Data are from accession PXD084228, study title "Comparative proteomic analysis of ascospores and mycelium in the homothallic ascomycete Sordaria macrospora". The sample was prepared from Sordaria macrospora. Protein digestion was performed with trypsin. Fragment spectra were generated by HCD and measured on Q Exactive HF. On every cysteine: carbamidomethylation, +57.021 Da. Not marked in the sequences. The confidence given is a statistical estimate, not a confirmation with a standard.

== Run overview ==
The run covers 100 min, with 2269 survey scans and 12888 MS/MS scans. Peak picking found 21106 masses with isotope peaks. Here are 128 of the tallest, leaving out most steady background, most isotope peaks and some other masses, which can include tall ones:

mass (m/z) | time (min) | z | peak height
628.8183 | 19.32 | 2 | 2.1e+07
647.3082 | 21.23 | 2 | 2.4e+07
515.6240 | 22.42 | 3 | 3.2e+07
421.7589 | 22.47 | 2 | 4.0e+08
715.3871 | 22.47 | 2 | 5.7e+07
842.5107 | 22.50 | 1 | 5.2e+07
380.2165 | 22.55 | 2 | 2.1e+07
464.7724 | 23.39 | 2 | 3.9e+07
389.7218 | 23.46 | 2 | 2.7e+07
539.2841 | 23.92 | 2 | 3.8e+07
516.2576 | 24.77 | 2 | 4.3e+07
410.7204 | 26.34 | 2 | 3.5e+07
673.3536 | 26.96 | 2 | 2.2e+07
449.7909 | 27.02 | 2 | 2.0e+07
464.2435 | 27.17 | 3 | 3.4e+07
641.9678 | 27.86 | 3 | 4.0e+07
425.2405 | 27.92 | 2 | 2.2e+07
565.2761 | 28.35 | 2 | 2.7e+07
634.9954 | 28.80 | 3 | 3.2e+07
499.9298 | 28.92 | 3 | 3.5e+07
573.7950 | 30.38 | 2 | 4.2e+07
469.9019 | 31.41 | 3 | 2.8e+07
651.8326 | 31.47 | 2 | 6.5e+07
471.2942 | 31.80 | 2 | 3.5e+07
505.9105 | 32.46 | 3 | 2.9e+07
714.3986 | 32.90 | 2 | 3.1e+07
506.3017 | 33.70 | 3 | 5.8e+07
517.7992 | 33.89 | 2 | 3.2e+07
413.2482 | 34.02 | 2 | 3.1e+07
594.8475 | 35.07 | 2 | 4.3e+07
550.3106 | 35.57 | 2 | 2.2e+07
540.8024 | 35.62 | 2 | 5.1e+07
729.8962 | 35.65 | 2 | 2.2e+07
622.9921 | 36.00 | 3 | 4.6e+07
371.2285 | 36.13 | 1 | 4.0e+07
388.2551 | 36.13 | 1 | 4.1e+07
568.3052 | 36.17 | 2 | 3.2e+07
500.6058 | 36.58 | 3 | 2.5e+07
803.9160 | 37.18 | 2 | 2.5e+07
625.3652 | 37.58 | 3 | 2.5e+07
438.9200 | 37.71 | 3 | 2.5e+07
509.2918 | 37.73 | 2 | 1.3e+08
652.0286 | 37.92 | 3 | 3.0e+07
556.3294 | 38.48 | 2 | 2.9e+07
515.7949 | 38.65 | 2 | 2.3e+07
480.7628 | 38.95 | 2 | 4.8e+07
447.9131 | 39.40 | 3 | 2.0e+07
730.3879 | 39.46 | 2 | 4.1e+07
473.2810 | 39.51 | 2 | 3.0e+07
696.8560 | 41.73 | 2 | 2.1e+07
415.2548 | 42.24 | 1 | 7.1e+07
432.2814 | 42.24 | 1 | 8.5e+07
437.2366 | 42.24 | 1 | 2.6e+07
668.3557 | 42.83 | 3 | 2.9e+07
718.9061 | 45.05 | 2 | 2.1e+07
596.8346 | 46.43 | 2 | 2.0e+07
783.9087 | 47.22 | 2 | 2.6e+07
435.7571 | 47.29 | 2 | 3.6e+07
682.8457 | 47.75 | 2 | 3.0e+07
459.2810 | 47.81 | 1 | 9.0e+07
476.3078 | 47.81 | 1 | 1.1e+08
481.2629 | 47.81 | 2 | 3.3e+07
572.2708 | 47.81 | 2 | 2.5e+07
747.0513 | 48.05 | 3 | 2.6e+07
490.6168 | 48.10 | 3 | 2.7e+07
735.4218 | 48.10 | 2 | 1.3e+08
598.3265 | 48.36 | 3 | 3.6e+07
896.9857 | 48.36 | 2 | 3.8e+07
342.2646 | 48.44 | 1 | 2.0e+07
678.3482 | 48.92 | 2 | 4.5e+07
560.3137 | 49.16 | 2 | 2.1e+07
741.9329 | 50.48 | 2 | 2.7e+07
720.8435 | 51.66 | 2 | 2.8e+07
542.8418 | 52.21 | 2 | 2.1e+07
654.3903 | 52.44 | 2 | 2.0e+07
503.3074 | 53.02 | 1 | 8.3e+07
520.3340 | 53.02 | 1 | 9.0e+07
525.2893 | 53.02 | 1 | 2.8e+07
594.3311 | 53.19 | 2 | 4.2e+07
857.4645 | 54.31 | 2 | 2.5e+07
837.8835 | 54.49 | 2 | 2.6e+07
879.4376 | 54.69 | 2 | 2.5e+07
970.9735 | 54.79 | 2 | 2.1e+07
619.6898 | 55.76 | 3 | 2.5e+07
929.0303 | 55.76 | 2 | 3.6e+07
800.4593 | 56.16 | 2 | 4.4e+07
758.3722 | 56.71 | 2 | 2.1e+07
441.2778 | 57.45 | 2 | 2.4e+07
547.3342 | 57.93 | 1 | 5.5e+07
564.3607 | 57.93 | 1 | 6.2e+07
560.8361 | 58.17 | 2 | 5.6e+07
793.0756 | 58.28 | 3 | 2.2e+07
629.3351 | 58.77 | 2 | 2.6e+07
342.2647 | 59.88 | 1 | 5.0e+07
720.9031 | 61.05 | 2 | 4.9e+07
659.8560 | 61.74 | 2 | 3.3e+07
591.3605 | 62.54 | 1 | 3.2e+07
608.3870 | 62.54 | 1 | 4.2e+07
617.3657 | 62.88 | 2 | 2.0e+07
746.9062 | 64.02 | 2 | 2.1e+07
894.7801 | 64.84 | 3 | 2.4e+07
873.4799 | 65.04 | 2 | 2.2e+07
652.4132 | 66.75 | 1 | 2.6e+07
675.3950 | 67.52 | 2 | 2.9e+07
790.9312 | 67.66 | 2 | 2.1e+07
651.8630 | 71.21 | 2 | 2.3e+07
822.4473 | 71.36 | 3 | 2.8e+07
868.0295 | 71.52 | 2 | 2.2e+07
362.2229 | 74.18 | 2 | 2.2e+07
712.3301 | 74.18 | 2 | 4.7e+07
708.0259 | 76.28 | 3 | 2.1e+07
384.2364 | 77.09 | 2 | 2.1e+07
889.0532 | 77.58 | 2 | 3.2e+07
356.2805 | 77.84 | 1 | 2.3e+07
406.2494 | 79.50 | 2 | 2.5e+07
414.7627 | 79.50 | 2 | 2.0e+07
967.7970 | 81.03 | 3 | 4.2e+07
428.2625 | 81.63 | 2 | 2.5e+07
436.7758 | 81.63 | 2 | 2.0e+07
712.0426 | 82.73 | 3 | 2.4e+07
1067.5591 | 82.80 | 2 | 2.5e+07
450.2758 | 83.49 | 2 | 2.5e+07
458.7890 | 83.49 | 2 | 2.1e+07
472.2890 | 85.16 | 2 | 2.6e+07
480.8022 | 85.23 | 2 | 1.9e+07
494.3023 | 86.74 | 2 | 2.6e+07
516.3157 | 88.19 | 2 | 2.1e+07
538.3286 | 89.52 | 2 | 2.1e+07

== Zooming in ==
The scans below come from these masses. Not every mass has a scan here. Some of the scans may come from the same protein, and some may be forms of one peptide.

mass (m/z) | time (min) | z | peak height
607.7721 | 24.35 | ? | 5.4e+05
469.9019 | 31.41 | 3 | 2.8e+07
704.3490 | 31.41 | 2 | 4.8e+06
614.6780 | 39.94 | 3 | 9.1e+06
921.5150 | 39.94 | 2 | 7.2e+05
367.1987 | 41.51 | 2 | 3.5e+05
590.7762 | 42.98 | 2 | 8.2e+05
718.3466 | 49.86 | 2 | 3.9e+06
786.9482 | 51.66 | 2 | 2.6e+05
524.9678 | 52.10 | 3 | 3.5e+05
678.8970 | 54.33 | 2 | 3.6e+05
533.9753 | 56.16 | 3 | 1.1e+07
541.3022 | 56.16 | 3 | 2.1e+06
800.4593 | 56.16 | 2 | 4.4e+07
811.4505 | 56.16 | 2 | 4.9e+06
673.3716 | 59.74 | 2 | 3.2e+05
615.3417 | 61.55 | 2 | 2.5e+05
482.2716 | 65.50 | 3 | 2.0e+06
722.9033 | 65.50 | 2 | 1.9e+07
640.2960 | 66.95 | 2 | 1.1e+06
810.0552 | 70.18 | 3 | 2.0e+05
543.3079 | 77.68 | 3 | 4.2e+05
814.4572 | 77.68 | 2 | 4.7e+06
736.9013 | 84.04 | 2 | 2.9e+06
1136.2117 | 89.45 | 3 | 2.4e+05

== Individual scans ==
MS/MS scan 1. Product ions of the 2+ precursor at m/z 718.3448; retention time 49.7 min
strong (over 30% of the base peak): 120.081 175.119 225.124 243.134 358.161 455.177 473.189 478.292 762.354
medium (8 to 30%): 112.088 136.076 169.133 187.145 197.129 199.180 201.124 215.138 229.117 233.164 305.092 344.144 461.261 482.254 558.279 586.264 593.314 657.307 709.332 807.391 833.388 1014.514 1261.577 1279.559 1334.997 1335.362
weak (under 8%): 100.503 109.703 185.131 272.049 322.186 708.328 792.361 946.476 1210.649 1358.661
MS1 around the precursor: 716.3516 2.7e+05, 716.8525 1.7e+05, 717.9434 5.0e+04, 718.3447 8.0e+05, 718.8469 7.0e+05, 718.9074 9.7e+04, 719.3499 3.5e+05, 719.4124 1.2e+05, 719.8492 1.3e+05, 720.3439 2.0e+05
Putative IDs:
1) [+27.9949]-TLDDLAADDFRR	0.90
Source protein: NADP-dependent oxidoreductase domain-containing protein (SMACR_00518, A0A8S9A5I5)
Interpreted peaks:
imm R-NH3: 112.088
imm F: 120.081
y_1: 175.119
LA internal: 185.131
LD-CO internal: 201.124
a_2: 215.138
b_2-H2O: 225.124
LD internal: 229.117
b_2: 243.134
LDD internal: 344.144
b_3: 358.161
b_4-H2O: 455.177
y_3-NH3: 461.261
b_4: 473.189
y_3: 478.292
y_8^2: 482.254
a_5: 558.279
b_5: 586.264
y_4: 593.314
b_6: 657.307
y_5: 708.328
prec-H2O^2: 709.332
y_6-NH3: 762.354
y_7-NH3: 833.388
y_8-NH3: 946.476
b_11: 1261.577

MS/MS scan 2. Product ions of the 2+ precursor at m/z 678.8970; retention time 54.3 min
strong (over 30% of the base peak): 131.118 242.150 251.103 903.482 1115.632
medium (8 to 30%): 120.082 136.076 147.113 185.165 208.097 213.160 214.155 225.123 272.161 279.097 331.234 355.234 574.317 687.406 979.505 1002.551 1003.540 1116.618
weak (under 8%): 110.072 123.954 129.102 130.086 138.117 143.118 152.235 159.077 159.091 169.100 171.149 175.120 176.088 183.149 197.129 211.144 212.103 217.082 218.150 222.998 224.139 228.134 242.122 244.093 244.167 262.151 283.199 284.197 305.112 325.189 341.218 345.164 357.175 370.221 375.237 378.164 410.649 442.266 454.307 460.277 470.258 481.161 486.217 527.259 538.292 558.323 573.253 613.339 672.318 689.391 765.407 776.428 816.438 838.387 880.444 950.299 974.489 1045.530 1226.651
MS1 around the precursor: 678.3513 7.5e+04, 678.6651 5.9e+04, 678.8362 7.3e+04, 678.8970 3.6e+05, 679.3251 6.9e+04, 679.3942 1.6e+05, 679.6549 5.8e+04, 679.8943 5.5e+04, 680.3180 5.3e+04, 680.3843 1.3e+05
Putative IDs:
1) IQLVSELNELAK	0.99
Source protein: NADP-dependent oxidoreductase domain-containing protein (SMACR_00518, A0A8S9A5I5)
Interpreted peaks:
y_1-H2O: 129.102
y_1-NH3: 130.086
y_1: 147.113
LV-CO internal: 185.165
LV internal: 213.160
a_2: 214.155
SE internal: 217.082
y_2: 218.150
b_2-H2O: 224.139
b_2-NH3: 225.123
LN internal: 228.134
b_2: 242.150
NE internal: 244.093
y_3: 331.234
QLV internal: 341.218
b_3: 355.234
ELN internal: 357.175
y_4-H2O: 442.266
b_4: 454.307
y_4: 460.277
LNEL internal: 470.258
ELNE internal: 486.217
y_10^2: 558.323
y_5: 574.317
y_11-H2O^2: 613.339
y_6: 687.406
y_8: 903.482
y_9: 1002.551
y_10: 1115.632

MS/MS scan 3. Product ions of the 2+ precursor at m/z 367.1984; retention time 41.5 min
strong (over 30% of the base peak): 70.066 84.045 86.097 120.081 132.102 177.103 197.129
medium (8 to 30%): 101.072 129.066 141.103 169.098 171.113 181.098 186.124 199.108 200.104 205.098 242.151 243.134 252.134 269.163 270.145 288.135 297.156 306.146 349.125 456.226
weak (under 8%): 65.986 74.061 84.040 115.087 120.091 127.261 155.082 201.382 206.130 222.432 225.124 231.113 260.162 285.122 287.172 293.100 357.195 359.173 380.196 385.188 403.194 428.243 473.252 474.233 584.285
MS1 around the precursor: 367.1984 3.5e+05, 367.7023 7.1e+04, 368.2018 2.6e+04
Putative IDs:
1) GFTPAQL	0.95
Source protein: NADP-dependent oxidoreductase domain-containing protein (SMACR_00518, A0A8S9A5I5)
Interpreted peaks:
imm P: 70.066
imm T: 74.061
imm Q-NH3: 84.045
imm L/I: 86.097
imm Q: 101.072
imm F: 120.081
y_1: 132.102
PA-CO internal: 141.103
PA internal: 169.098
TP-CO internal: 171.113
a_2: 177.103
TP-H2O internal: 181.098
TP internal: 199.108
AQ internal: 200.104
b_2: 205.098
y_2-H2O: 242.151
y_2-NH3: 243.134
TPA-H2O internal: 252.134
y_2: 260.162
TPA internal: 270.145
b_3-H2O: 288.135
PAQ internal: 297.156
b_3: 306.146
b_4-H2O: 385.188
b_4: 403.194
y_4: 428.243
b_5-H2O: 456.226
b_5: 474.233
b_6-H2O: 584.285

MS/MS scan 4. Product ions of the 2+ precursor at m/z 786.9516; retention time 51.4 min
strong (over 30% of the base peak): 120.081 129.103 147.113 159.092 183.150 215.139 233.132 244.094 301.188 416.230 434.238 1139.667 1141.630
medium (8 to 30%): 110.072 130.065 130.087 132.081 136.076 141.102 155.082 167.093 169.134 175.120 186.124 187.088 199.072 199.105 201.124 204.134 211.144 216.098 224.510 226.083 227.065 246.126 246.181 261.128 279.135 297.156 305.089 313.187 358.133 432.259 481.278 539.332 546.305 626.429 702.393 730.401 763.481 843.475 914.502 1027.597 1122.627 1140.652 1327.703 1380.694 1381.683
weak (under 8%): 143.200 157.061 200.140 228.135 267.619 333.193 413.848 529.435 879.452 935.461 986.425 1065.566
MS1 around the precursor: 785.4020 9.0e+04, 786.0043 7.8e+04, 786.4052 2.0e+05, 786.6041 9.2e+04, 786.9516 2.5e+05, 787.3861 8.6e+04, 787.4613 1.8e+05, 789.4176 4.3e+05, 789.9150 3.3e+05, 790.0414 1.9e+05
Putative IDs:
1) KGFTPAQLAINWVK	0.99
Source protein: NADP-dependent oxidoreductase domain-containing protein (SMACR_00518, A0A8S9A5I5)
Interpreted peaks:
imm F: 120.081
y_1-H2O: 129.103
y_1-NH3: 130.087
y_1: 147.113
imm W: 159.092
b_2: 186.124
IN-CO internal: 200.140
IN internal: 228.135
y_2: 246.181
PAQ internal: 297.156
AQL internal: 313.187
b_3: 333.193
b_4-H2O: 416.230
y_3: 432.259
b_4: 434.238
PAQLA internal: 481.278
y_4: 546.305
a_7: 702.393
b_7: 730.401
b_8: 843.475
b_9: 914.502
b_10: 1027.597
y_10-NH3: 1122.627
y_10: 1139.667
b_11: 1141.630
b_12: 1327.703

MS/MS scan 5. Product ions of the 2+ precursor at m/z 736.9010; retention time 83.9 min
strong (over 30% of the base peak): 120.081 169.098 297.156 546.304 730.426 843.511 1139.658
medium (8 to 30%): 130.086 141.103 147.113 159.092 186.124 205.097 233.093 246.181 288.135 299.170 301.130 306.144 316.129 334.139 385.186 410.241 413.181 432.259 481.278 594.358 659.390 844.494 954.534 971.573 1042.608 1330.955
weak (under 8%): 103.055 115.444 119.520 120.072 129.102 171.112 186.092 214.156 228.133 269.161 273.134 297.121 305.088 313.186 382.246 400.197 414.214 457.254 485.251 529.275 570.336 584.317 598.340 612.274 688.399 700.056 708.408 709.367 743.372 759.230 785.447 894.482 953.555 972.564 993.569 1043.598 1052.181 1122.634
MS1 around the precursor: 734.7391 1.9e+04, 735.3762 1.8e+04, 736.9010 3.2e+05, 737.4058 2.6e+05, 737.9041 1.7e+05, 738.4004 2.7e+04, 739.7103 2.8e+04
Relative to scan 4, this peptide measures about 100.10 Da lighter. The peaks in common include scan 4's y_1, y_2, y_3, y_4 and y_10. Shifted by that mass: scan 4's b_3 to 233.093 (b_2 here), b_4 to 334.139 (b_3 here), b_8 to 743.372 (b_7 here).
Putative IDs:
1) [+27.9949]-GFTPAQLAINWVK	0.80
2) anything else	0.20
Source protein: NADP-dependent oxidoreductase domain-containing protein (SMACR_00518, A0A8S9A5I5), if the peptide is right
Interpreted peaks:
imm F: 120.081
y_1-H2O: 129.102
y_1-NH3: 130.086
PA-CO internal: 141.103
y_1: 147.113
imm W: 159.092
PA internal: 169.098
a_2: 205.097
IN internal: 228.133
b_2: 233.093
y_2: 246.181
NW-CO internal: 273.134
PAQ internal: 297.156
AIN internal: 299.170
NW internal: 301.130
a_3: 306.144
AQL internal: 313.186
b_3-H2O: 316.129
b_3: 334.139
NWV internal: 400.197
PAQL internal: 410.241
b_4-H2O: 413.181
INW internal: 414.214
y_3: 432.259
PAQLA internal: 481.278
AINW internal: 485.251
y_4-NH3: 529.275
y_4: 546.304
y_10^2: 570.336
b_6-H2O: 612.274
y_5: 659.390
y_6: 730.426
b_7: 743.372
y_7: 843.511
y_8-NH3: 954.534
y_8: 971.573
y_9: 1042.608
y_10-NH3: 1122.634
y_10: 1139.658

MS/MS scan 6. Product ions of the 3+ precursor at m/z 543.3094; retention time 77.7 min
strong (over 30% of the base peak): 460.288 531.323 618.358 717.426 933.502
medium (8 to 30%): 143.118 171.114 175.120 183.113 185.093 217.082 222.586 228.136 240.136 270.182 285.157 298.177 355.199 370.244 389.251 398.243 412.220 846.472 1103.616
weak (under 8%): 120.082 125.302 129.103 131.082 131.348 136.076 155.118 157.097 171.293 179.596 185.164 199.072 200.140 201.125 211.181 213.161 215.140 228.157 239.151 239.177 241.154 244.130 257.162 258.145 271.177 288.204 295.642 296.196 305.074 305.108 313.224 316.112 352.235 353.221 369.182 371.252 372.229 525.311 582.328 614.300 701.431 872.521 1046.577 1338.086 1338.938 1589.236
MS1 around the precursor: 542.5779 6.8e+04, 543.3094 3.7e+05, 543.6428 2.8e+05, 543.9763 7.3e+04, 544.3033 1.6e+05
Putative IDs:
1) [+27.9949]-GVIGGIGLSEVSAATIR	0.85
2) anything else	0.15
Source protein: NADP-dependent oxidoreductase domain-containing protein (SMACR_00518, A0A8S9A5I5)
Interpreted peaks:
IG-CO internal: 143.118
a_2: 157.097
IG internal: 171.114
y_1: 175.120
LS-H2O internal: 183.113
b_2: 185.093
VI-CO internal: 185.164
SE-H2O internal: 199.072
LS internal: 201.125
VI internal: 213.161
TI internal: 215.140
SE internal: 217.082
IGG internal: 228.136
GLS-H2O internal: 240.136
AAT internal: 244.130
y_5-H2O^2: 257.162
GLS internal: 258.145
a_3: 270.182
y_2-NH3: 271.177
GGIG internal: 285.157
y_2: 288.204
b_3: 298.177
b_4: 355.199
y_3-NH3: 372.229
y_3: 389.251
b_5: 412.220
y_4: 460.288
y_5: 531.323
b_7: 582.328
y_6: 618.358
y_7: 717.426
y_8: 846.472
y_9: 933.502
y_10: 1046.577
y_11: 1103.616

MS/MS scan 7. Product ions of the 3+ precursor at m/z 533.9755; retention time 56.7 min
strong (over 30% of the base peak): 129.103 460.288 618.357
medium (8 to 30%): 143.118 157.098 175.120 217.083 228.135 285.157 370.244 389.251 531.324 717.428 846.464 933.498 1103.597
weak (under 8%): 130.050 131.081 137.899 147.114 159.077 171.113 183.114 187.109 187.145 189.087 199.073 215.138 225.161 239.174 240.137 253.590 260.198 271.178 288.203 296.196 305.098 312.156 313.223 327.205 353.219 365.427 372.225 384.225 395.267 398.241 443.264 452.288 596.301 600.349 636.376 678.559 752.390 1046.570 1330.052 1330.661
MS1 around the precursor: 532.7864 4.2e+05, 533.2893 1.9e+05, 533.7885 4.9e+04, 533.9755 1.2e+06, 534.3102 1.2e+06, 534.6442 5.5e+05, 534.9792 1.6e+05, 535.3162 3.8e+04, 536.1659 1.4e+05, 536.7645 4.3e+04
Relative to scan 6, the neutral mass is about 28.00 Da lighter. Shared peaks include scan 6's y_4, y_5, y_6, y_7, y_8, y_9, y_10 and y_11. Shifted by that mass: that scan's b_2 to 157.098, b_4 to 327.205, b_5 to 384.225.
Putative IDs:
1) GVIGGIGLSEVSAATIR	0.99
Source protein: NADP-dependent oxidoreductase domain-containing protein (SMACR_00518, A0A8S9A5I5)
Interpreted peaks:
a_2: 129.103
SA-CO internal: 131.081
IG-CO internal: 143.118
b_2: 157.098
SA internal: 159.077
IG internal: 171.113
y_1: 175.120
VS internal: 187.109
TI-CO internal: 187.145
SE-CO internal: 189.087
SE-H2O internal: 199.073
TI internal: 215.138
SE internal: 217.083
IGG internal: 228.135
y_2-NH3: 271.178
GGIG internal: 285.157
y_2: 288.203
b_4: 327.205
y_3-NH3: 372.225
b_5: 384.225
y_3: 389.251
y_4-NH3: 443.264
y_4: 460.288
y_5: 531.324
y_6-H2O: 600.349
y_6: 618.357
y_7: 717.428
y_8: 846.464
y_9: 933.498
y_10: 1046.570
y_11: 1103.597

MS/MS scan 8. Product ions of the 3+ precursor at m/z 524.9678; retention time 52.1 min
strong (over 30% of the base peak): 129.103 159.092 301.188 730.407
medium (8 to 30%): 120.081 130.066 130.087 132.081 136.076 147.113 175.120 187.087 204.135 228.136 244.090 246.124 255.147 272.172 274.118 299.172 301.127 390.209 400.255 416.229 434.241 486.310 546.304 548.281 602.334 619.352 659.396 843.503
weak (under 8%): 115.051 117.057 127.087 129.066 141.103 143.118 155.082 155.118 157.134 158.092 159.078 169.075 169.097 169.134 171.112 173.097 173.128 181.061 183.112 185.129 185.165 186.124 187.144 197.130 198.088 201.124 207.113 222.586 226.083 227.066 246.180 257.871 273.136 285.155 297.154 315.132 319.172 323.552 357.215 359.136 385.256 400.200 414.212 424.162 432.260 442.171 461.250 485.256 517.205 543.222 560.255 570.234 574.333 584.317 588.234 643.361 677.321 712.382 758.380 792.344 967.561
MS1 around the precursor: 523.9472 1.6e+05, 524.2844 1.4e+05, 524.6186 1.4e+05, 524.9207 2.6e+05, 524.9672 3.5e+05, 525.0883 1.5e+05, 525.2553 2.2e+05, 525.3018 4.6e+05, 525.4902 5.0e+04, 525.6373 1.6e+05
The same neutral mass as scan 4, at another charge. The peaks in common include scan 4's b_2, b_4, y_1, y_2, y_3 and y_4.
Putative IDs:
1) KGFTPAQLAINWVK	0.99
Source protein: NADP-dependent oxidoreductase domain-containing protein (SMACR_00518, A0A8S9A5I5)
Interpreted peaks:
imm F: 120.081
y_1-H2O: 129.103
y_1-NH3: 130.087
y_1: 147.113
b_3-H2O^2: 158.092
imm W: 159.092
b_2-NH3: 169.097
b_2: 186.124
y_2: 246.180
PAQ internal: 297.154
AIN internal: 299.172
NWV internal: 400.200
INW internal: 414.212
b_4-H2O: 416.229
y_3: 432.260
b_4: 434.241
y_4: 546.304
a_6: 574.333
b_6-H2O: 584.317
b_6: 602.334
y_5: 659.396
b_7-H2O: 712.382
y_7: 843.503
Probable co-eluting peptide: SWQDAVQDGWVPGK, charge 3, m/z 524.92; its peaks: y_2 204.135, b_2 274.118, y_3 301.188, y_4 400.255, b_4 517.205, y_6 643.361, y_7 758.380

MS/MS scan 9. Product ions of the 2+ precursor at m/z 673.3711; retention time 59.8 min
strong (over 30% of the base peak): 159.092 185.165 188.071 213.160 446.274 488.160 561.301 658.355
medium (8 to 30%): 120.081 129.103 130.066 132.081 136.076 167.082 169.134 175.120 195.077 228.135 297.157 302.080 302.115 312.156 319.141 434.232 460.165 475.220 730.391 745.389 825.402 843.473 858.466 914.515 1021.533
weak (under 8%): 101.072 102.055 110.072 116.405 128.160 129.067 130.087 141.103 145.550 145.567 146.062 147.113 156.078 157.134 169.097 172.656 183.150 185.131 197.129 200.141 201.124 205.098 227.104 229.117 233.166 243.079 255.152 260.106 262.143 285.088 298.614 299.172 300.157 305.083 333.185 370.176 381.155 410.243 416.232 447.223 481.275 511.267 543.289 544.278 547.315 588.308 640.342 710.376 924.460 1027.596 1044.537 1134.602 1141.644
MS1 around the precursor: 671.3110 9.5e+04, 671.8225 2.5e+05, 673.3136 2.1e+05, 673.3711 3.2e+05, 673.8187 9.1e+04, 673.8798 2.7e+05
Compared with scan 4, the neutral mass is about 227.16 Da lighter. Shared peaks include that scan's b_7, b_8, b_9, b_10 and b_11. Shifted by that mass: that scan's y_3 to 205.098 (y_1 here), y_4 to 319.141 (y_2 here).
Putative IDs:
1) KGFTPAQLAINW	0.90
Source protein: NADP-dependent oxidoreductase domain-containing protein (SMACR_00518, A0A8S9A5I5)
Interpreted peaks:
imm Q: 101.072
imm F: 120.081
imm W: 159.092
b_2-NH3: 169.097
y_1: 205.098
PAQ internal: 297.157
AIN internal: 299.172
y_2-NH3: 302.115
y_2: 319.141
PAQL internal: 410.243
b_4-H2O: 416.232
PAQLA internal: 481.275
b_7: 730.391
b_8: 843.473
b_9: 914.515
b_10: 1027.596
b_11: 1141.644

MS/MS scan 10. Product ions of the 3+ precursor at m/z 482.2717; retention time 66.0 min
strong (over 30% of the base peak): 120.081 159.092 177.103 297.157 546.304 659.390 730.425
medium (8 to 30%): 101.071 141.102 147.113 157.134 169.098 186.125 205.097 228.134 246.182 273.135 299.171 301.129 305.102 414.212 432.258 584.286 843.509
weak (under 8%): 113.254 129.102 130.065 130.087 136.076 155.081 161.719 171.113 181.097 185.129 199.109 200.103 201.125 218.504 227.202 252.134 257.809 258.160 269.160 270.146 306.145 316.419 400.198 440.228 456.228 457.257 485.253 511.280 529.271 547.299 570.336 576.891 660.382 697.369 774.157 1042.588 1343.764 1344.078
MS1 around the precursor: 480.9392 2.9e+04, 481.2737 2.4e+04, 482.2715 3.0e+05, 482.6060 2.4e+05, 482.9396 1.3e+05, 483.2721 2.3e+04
Relative to scan 8, this peptide measures about 128.09 Da lighter. Shared peaks include scan 8's y_1, y_2, y_3, y_4, y_5 and y_7. Shifted by that mass: that scan's b_4 to 306.145 (b_3 here).
Putative IDs:
1) GFTPAQLAINWVK	0.99
Source protein: NADP-dependent oxidoreductase domain-containing protein (SMACR_00518, A0A8S9A5I5)
Interpreted peaks:
imm Q: 101.071
imm F: 120.081
y_1-H2O: 129.102
y_1-NH3: 130.087
PA-CO internal: 141.102
y_1: 147.113
LA-CO internal: 157.134
imm W: 159.092
PA internal: 169.098
TP-CO internal: 171.113
a_2: 177.103
TP-H2O internal: 181.097
LA internal: 185.129
TP internal: 199.109
AQ internal: 200.103
b_2: 205.097
IN internal: 228.134
y_2: 246.182
TPA-H2O internal: 252.134
TPA internal: 270.146
NW-CO internal: 273.135
PAQ internal: 297.157
AIN internal: 299.171
NW internal: 301.129
b_3: 306.145
NWV internal: 400.198
INW internal: 414.212
y_3: 432.258
b_5-H2O: 456.228
AINW internal: 485.253
y_4: 546.304
y_10^2: 570.336
b_6-H2O: 584.286
y_5: 659.390
b_7-H2O: 697.369
y_6: 730.425
y_7: 843.509

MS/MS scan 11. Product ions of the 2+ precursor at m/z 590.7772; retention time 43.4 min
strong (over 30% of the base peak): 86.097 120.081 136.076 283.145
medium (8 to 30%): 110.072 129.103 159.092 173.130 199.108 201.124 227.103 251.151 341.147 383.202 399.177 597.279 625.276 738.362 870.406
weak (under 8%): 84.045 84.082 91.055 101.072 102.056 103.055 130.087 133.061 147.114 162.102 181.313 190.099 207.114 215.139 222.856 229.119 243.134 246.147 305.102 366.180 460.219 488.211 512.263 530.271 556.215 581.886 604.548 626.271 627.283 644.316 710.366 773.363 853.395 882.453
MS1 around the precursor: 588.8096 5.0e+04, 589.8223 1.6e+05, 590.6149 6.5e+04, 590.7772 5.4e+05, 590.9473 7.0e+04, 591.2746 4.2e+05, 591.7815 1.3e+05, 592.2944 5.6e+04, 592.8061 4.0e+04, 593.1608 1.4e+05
Putative IDs:
1) FYPENFHLN	0.98
Source protein: NADP-dependent oxidoreductase domain-containing protein (SMACR_00518, A0A8S9A5I5)
Interpreted peaks:
imm E-H2O: 84.045
imm L/I: 86.097
imm E: 102.056
imm H: 110.072
imm F: 120.081
y_1: 133.061
imm Y: 136.076
PE-CO internal: 199.108
PE internal: 227.103
y_2-NH3: 229.119
y_2: 246.147
HL internal: 251.151
a_2: 283.145
PEN internal: 341.147
y_3-NH3: 366.180
y_3: 383.202
NFH internal: 399.177
PENF internal: 488.211
y_4-H2O: 512.263
y_4: 530.271
PENFH internal: 625.276
y_5-NH3: 627.283
y_5: 644.316
PENFHL internal: 738.362
y_6: 773.363
y_7-NH3: 853.395
y_7: 870.406

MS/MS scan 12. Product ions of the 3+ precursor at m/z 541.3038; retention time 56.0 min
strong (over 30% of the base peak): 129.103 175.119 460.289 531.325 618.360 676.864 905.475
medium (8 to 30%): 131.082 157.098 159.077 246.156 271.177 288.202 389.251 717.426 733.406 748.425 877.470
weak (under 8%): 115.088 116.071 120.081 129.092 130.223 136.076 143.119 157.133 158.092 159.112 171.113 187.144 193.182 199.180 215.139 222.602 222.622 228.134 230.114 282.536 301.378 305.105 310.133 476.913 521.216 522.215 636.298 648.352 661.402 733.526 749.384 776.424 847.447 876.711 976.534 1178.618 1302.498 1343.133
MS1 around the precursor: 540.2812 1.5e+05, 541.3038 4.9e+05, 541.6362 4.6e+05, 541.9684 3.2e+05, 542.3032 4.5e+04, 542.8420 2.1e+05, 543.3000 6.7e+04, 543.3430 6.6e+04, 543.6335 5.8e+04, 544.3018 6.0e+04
Relative to scan 7, this peptide measures about 21.98 Da heavier. Recurring here: scan 7's b_2, y_1, y_2, y_3, y_4, y_5, y_6 and y_7.
Putative IDs:
1) GVIGGIGLSEVSAATIR, carrying a sodium ion in place of a proton (+21.982 Da) at an undetermined site	0.90
Source protein: NADP-dependent oxidoreductase domain-containing protein (SMACR_00518, A0A8S9A5I5)
Interpreted peaks:
a_2: 129.103
SA-CO internal: 131.082
IG-CO internal: 143.119
b_2: 157.098
y_1-NH3: 158.092
SA internal: 159.077
IG internal: 171.113
y_1: 175.119
TI-CO internal: 187.144
TI internal: 215.139
IGG internal: 228.134
SAA internal: 230.114
y_2-NH3: 271.177
y_2: 288.202
y_3: 389.251
y_4: 460.289
y_5: 531.325
y_6: 618.360
y_13^2: 648.352
y_14^2: 676.864
y_7: 717.426
y_15^2: 733.406
b_10: 905.475

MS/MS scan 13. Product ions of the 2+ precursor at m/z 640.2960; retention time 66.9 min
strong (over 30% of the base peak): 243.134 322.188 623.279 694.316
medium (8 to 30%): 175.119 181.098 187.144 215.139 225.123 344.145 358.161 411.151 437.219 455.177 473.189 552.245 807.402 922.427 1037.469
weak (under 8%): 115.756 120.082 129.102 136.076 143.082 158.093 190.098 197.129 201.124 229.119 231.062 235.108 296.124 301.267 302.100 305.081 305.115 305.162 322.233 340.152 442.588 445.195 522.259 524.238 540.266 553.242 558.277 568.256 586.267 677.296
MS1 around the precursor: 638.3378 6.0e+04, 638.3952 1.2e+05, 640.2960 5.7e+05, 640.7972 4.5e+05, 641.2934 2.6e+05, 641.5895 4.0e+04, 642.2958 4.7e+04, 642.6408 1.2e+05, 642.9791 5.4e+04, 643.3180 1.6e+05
Compared with scan 1, the neutral mass is about 156.10 Da lighter. Recurring here: scan 1's b_2, b_3, b_4, b_5 and y_1. Shifted by that mass: scan 1's y_3 to 322.188 (y_2 here), y_4 to 437.219 (y_3 here).
Putative IDs:
1) [+27.9949]-TLDDLAADDFR	0.85
2) anything else	0.15
Source protein: NADP-dependent oxidoreductase domain-containing protein (SMACR_00518, A0A8S9A5I5)
Interpreted peaks:
imm F: 120.082
AA internal: 143.082
y_1-NH3: 158.093
y_1: 175.119
LD-CO internal: 201.124
a_2: 215.139
b_2-H2O: 225.123
LD internal: 229.119
DD internal: 231.062
b_2: 243.134
ADD internal: 302.100
y_2-NH3: 305.162
y_2: 322.188
b_3-H2O: 340.152
LDD internal: 344.145
b_3: 358.161
y_3: 437.219
a_4: 445.195
b_4-H2O: 455.177
b_4: 473.189
y_4: 552.245
a_5: 558.277
b_5-H2O: 568.256
b_5: 586.267
y_5: 623.279
y_6-NH3: 677.296
y_6: 694.316
y_7: 807.402
y_8: 922.427

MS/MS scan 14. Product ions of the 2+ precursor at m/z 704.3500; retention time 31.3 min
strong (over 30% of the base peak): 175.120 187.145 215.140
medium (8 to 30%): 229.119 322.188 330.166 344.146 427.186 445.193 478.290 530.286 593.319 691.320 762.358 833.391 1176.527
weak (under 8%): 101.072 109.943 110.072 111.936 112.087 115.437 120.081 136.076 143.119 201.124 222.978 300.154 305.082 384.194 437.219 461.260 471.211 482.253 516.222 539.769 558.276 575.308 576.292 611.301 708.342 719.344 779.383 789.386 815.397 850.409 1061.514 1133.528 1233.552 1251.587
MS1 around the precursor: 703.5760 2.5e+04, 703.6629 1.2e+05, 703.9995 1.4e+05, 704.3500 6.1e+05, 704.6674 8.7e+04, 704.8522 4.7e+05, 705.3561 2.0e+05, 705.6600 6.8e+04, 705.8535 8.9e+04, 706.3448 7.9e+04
Relative to scan 1, the neutral mass is about 27.99 Da lighter. Shared peaks include scan 1's y_1, y_3, y_4, y_5 and y_8^2. Moved by the same mass: that scan's b_2 to 215.140, b_3 to 330.166, b_4 to 445.193, b_5 to 558.276.
Putative IDs:
1) TLDDLAADDFRR	0.99
Source protein: NADP-dependent oxidoreductase domain-containing protein (SMACR_00518, A0A8S9A5I5)
Interpreted peaks:
imm R-NH3: 112.087
imm F: 120.081
y_1: 175.120
a_2: 187.145
LD-CO internal: 201.124
b_2: 215.140
LD internal: 229.119
DLA internal: 300.154
b_3: 330.166
LDD internal: 344.146
b_4-H2O: 427.186
b_4: 445.193
y_3-NH3: 461.260
y_3: 478.290
y_8^2: 482.253
a_5: 530.286
y_9^2: 539.769
b_5: 558.276
y_4-H2O: 575.308
y_4-NH3: 576.292
y_4: 593.319
b_6-H2O: 611.301
y_5-NH3: 691.320
y_5: 708.342
y_6-NH3: 762.358
y_6: 779.383
y_7-NH3: 833.391
y_7: 850.409
y_9-NH3: 1061.514
y_10-NH3: 1176.527

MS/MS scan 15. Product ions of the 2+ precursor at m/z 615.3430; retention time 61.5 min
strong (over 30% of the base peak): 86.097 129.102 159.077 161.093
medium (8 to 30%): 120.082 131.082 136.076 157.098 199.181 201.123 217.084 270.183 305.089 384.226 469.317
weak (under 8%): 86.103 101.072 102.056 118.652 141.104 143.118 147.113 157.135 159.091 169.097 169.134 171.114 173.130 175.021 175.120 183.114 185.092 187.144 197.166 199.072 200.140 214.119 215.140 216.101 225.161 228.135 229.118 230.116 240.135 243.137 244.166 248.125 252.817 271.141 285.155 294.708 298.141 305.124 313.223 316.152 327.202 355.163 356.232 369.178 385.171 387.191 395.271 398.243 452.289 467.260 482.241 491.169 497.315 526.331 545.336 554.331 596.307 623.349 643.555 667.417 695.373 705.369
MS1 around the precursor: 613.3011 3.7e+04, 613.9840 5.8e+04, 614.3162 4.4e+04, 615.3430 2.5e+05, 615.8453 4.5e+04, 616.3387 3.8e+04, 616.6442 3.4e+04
Against scan 7, the neutral mass is about 370.23 Da lighter. The peaks in common include that scan's b_2, b_4 and b_5. Shifted by that mass: scan 7's y_5 to 161.093 (y_2 here), y_6 to 248.125 (y_3 here).
Putative IDs:
1) GVIGGIGLSEVSAA	0.99
Source protein: NADP-dependent oxidoreductase domain-containing protein (SMACR_00518, A0A8S9A5I5)
Interpreted peaks:
imm L/I: 86.097
imm E: 102.056
a_2: 129.102
b_2: 157.098
y_2: 161.093
IGG internal: 228.135
y_3-H2O: 230.116
y_3: 248.125
b_3: 270.183
GGIG internal: 285.155
SEV-H2O internal: 298.141
SEV internal: 316.152
b_4: 327.202
a_5: 356.232
b_5: 384.226
GLSE internal: 387.191
a_6: 469.317
b_6: 497.315
b_7: 554.331
b_8: 667.417

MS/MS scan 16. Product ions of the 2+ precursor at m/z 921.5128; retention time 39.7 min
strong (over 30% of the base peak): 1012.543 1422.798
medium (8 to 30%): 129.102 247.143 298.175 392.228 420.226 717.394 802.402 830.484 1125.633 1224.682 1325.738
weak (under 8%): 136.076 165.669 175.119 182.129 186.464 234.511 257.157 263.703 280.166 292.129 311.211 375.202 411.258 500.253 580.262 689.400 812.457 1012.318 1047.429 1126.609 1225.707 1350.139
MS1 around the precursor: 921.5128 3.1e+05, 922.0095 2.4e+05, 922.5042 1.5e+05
Putative IDs:
1) KAGYPTVIPIPGATTAER	0.99
Source protein: NADP-dependent oxidoreductase domain-containing protein (SMACR_00518, A0A8S9A5I5)
Interpreted peaks:
imm Y: 136.076
y_1: 175.119
b_2-H2O: 182.129
b_3: 257.157
PTV-H2O internal: 280.166
AGY internal: 292.129
PTV internal: 298.175
y_3: 375.202
a_4: 392.228
PTVI internal: 411.258
b_4: 420.226
b_5-NH3: 500.253
a_7: 689.400
b_7: 717.394
y_8: 802.402
b_8-H2O: 812.457
b_8: 830.484
y_10: 1012.543
y_11: 1125.633
y_12: 1224.682
y_13: 1325.738
y_14: 1422.798

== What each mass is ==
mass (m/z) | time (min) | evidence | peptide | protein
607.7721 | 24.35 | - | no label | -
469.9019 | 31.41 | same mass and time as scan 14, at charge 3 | TLDDLAADDFRR | NADP-dependent oxidoreductase domain-containing protein (A0A8S9A5I5)
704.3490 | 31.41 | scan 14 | TLDDLAADDFRR | NADP-dependent oxidoreductase domain-containing protein (A0A8S9A5I5)
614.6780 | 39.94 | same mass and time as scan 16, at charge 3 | KAGYPTVIPIPGATTAER | NADP-dependent oxidoreductase domain-containing protein (A0A8S9A5I5)
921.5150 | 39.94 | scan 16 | KAGYPTVIPIPGATTAER | NADP-dependent oxidoreductase domain-containing protein (A0A8S9A5I5)
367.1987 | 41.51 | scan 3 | GFTPAQL | NADP-dependent oxidoreductase domain-containing protein (A0A8S9A5I5)
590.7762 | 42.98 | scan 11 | FYPENFHLN | NADP-dependent oxidoreductase domain-containing protein (A0A8S9A5I5)
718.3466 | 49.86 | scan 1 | [+27.9949]-TLDDLAADDFRR | NADP-dependent oxidoreductase domain-containing protein (A0A8S9A5I5)
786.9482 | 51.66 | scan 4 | KGFTPAQLAINWVK | NADP-dependent oxidoreductase domain-containing protein (A0A8S9A5I5)
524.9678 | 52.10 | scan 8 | KGFTPAQLAINWVK | NADP-dependent oxidoreductase domain-containing protein (A0A8S9A5I5)
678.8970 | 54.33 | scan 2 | IQLVSELNELAK | NADP-dependent oxidoreductase domain-containing protein (A0A8S9A5I5)
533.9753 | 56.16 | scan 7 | GVIGGIGLSEVSAATIR | NADP-dependent oxidoreductase domain-containing protein (A0A8S9A5I5)
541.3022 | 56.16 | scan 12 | GVIGGIGLSEVSAATIR, carrying a sodium ion in place of a proton (+21.982 Da) at an undetermined site | NADP-dependent oxidoreductase domain-containing protein (A0A8S9A5I5)
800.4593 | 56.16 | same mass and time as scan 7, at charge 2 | GVIGGIGLSEVSAATIR | NADP-dependent oxidoreductase domain-containing protein (A0A8S9A5I5)
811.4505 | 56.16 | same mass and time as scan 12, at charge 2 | GVIGGIGLSEVSAATIR + a sodium ion in place of a proton (+21.982 Da) (site open) | NADP-dependent oxidoreductase domain-containing protein (A0A8S9A5I5)
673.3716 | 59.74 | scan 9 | KGFTPAQLAINW | NADP-dependent oxidoreductase domain-containing protein (A0A8S9A5I5)
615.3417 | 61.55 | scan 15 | GVIGGIGLSEVSAA | NADP-dependent oxidoreductase domain-containing protein (A0A8S9A5I5)
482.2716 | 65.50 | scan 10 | GFTPAQLAINWVK | NADP-dependent oxidoreductase domain-containing protein (A0A8S9A5I5)
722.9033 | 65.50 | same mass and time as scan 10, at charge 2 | GFTPAQLAINWVK | NADP-dependent oxidoreductase domain-containing protein (A0A8S9A5I5)
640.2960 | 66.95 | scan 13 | [+27.9949]-TLDDLAADDFR | NADP-dependent oxidoreductase domain-containing protein (A0A8S9A5I5)
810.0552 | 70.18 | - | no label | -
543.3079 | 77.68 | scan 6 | [+27.9949]-GVIGGIGLSEVSAATIR | NADP-dependent oxidoreductase domain-containing protein (A0A8S9A5I5)
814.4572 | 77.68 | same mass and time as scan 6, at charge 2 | [+27.9949]-GVIGGIGLSEVSAATIR | NADP-dependent oxidoreductase domain-containing protein (A0A8S9A5I5)
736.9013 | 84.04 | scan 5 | [+27.9949]-GFTPAQLAINWVK (uncertain) | NADP-dependent oxidoreductase domain-containing protein (A0A8S9A5I5), if the peptide is right
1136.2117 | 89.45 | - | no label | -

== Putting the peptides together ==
- Scans 1, 2, 3, 4, 6, 7, 8, 9, 10, 11, 12, 13, 14, 15 and 16: 11 peptides of NADP-dependent oxidoreductase domain-containing protein (SMACR_00518, A0A8S9A5I5). These scans cover residues 145-161, 216-227, 232-252, 254-267 and 272-289 of its 329 residues. Scan 5 may belong here too.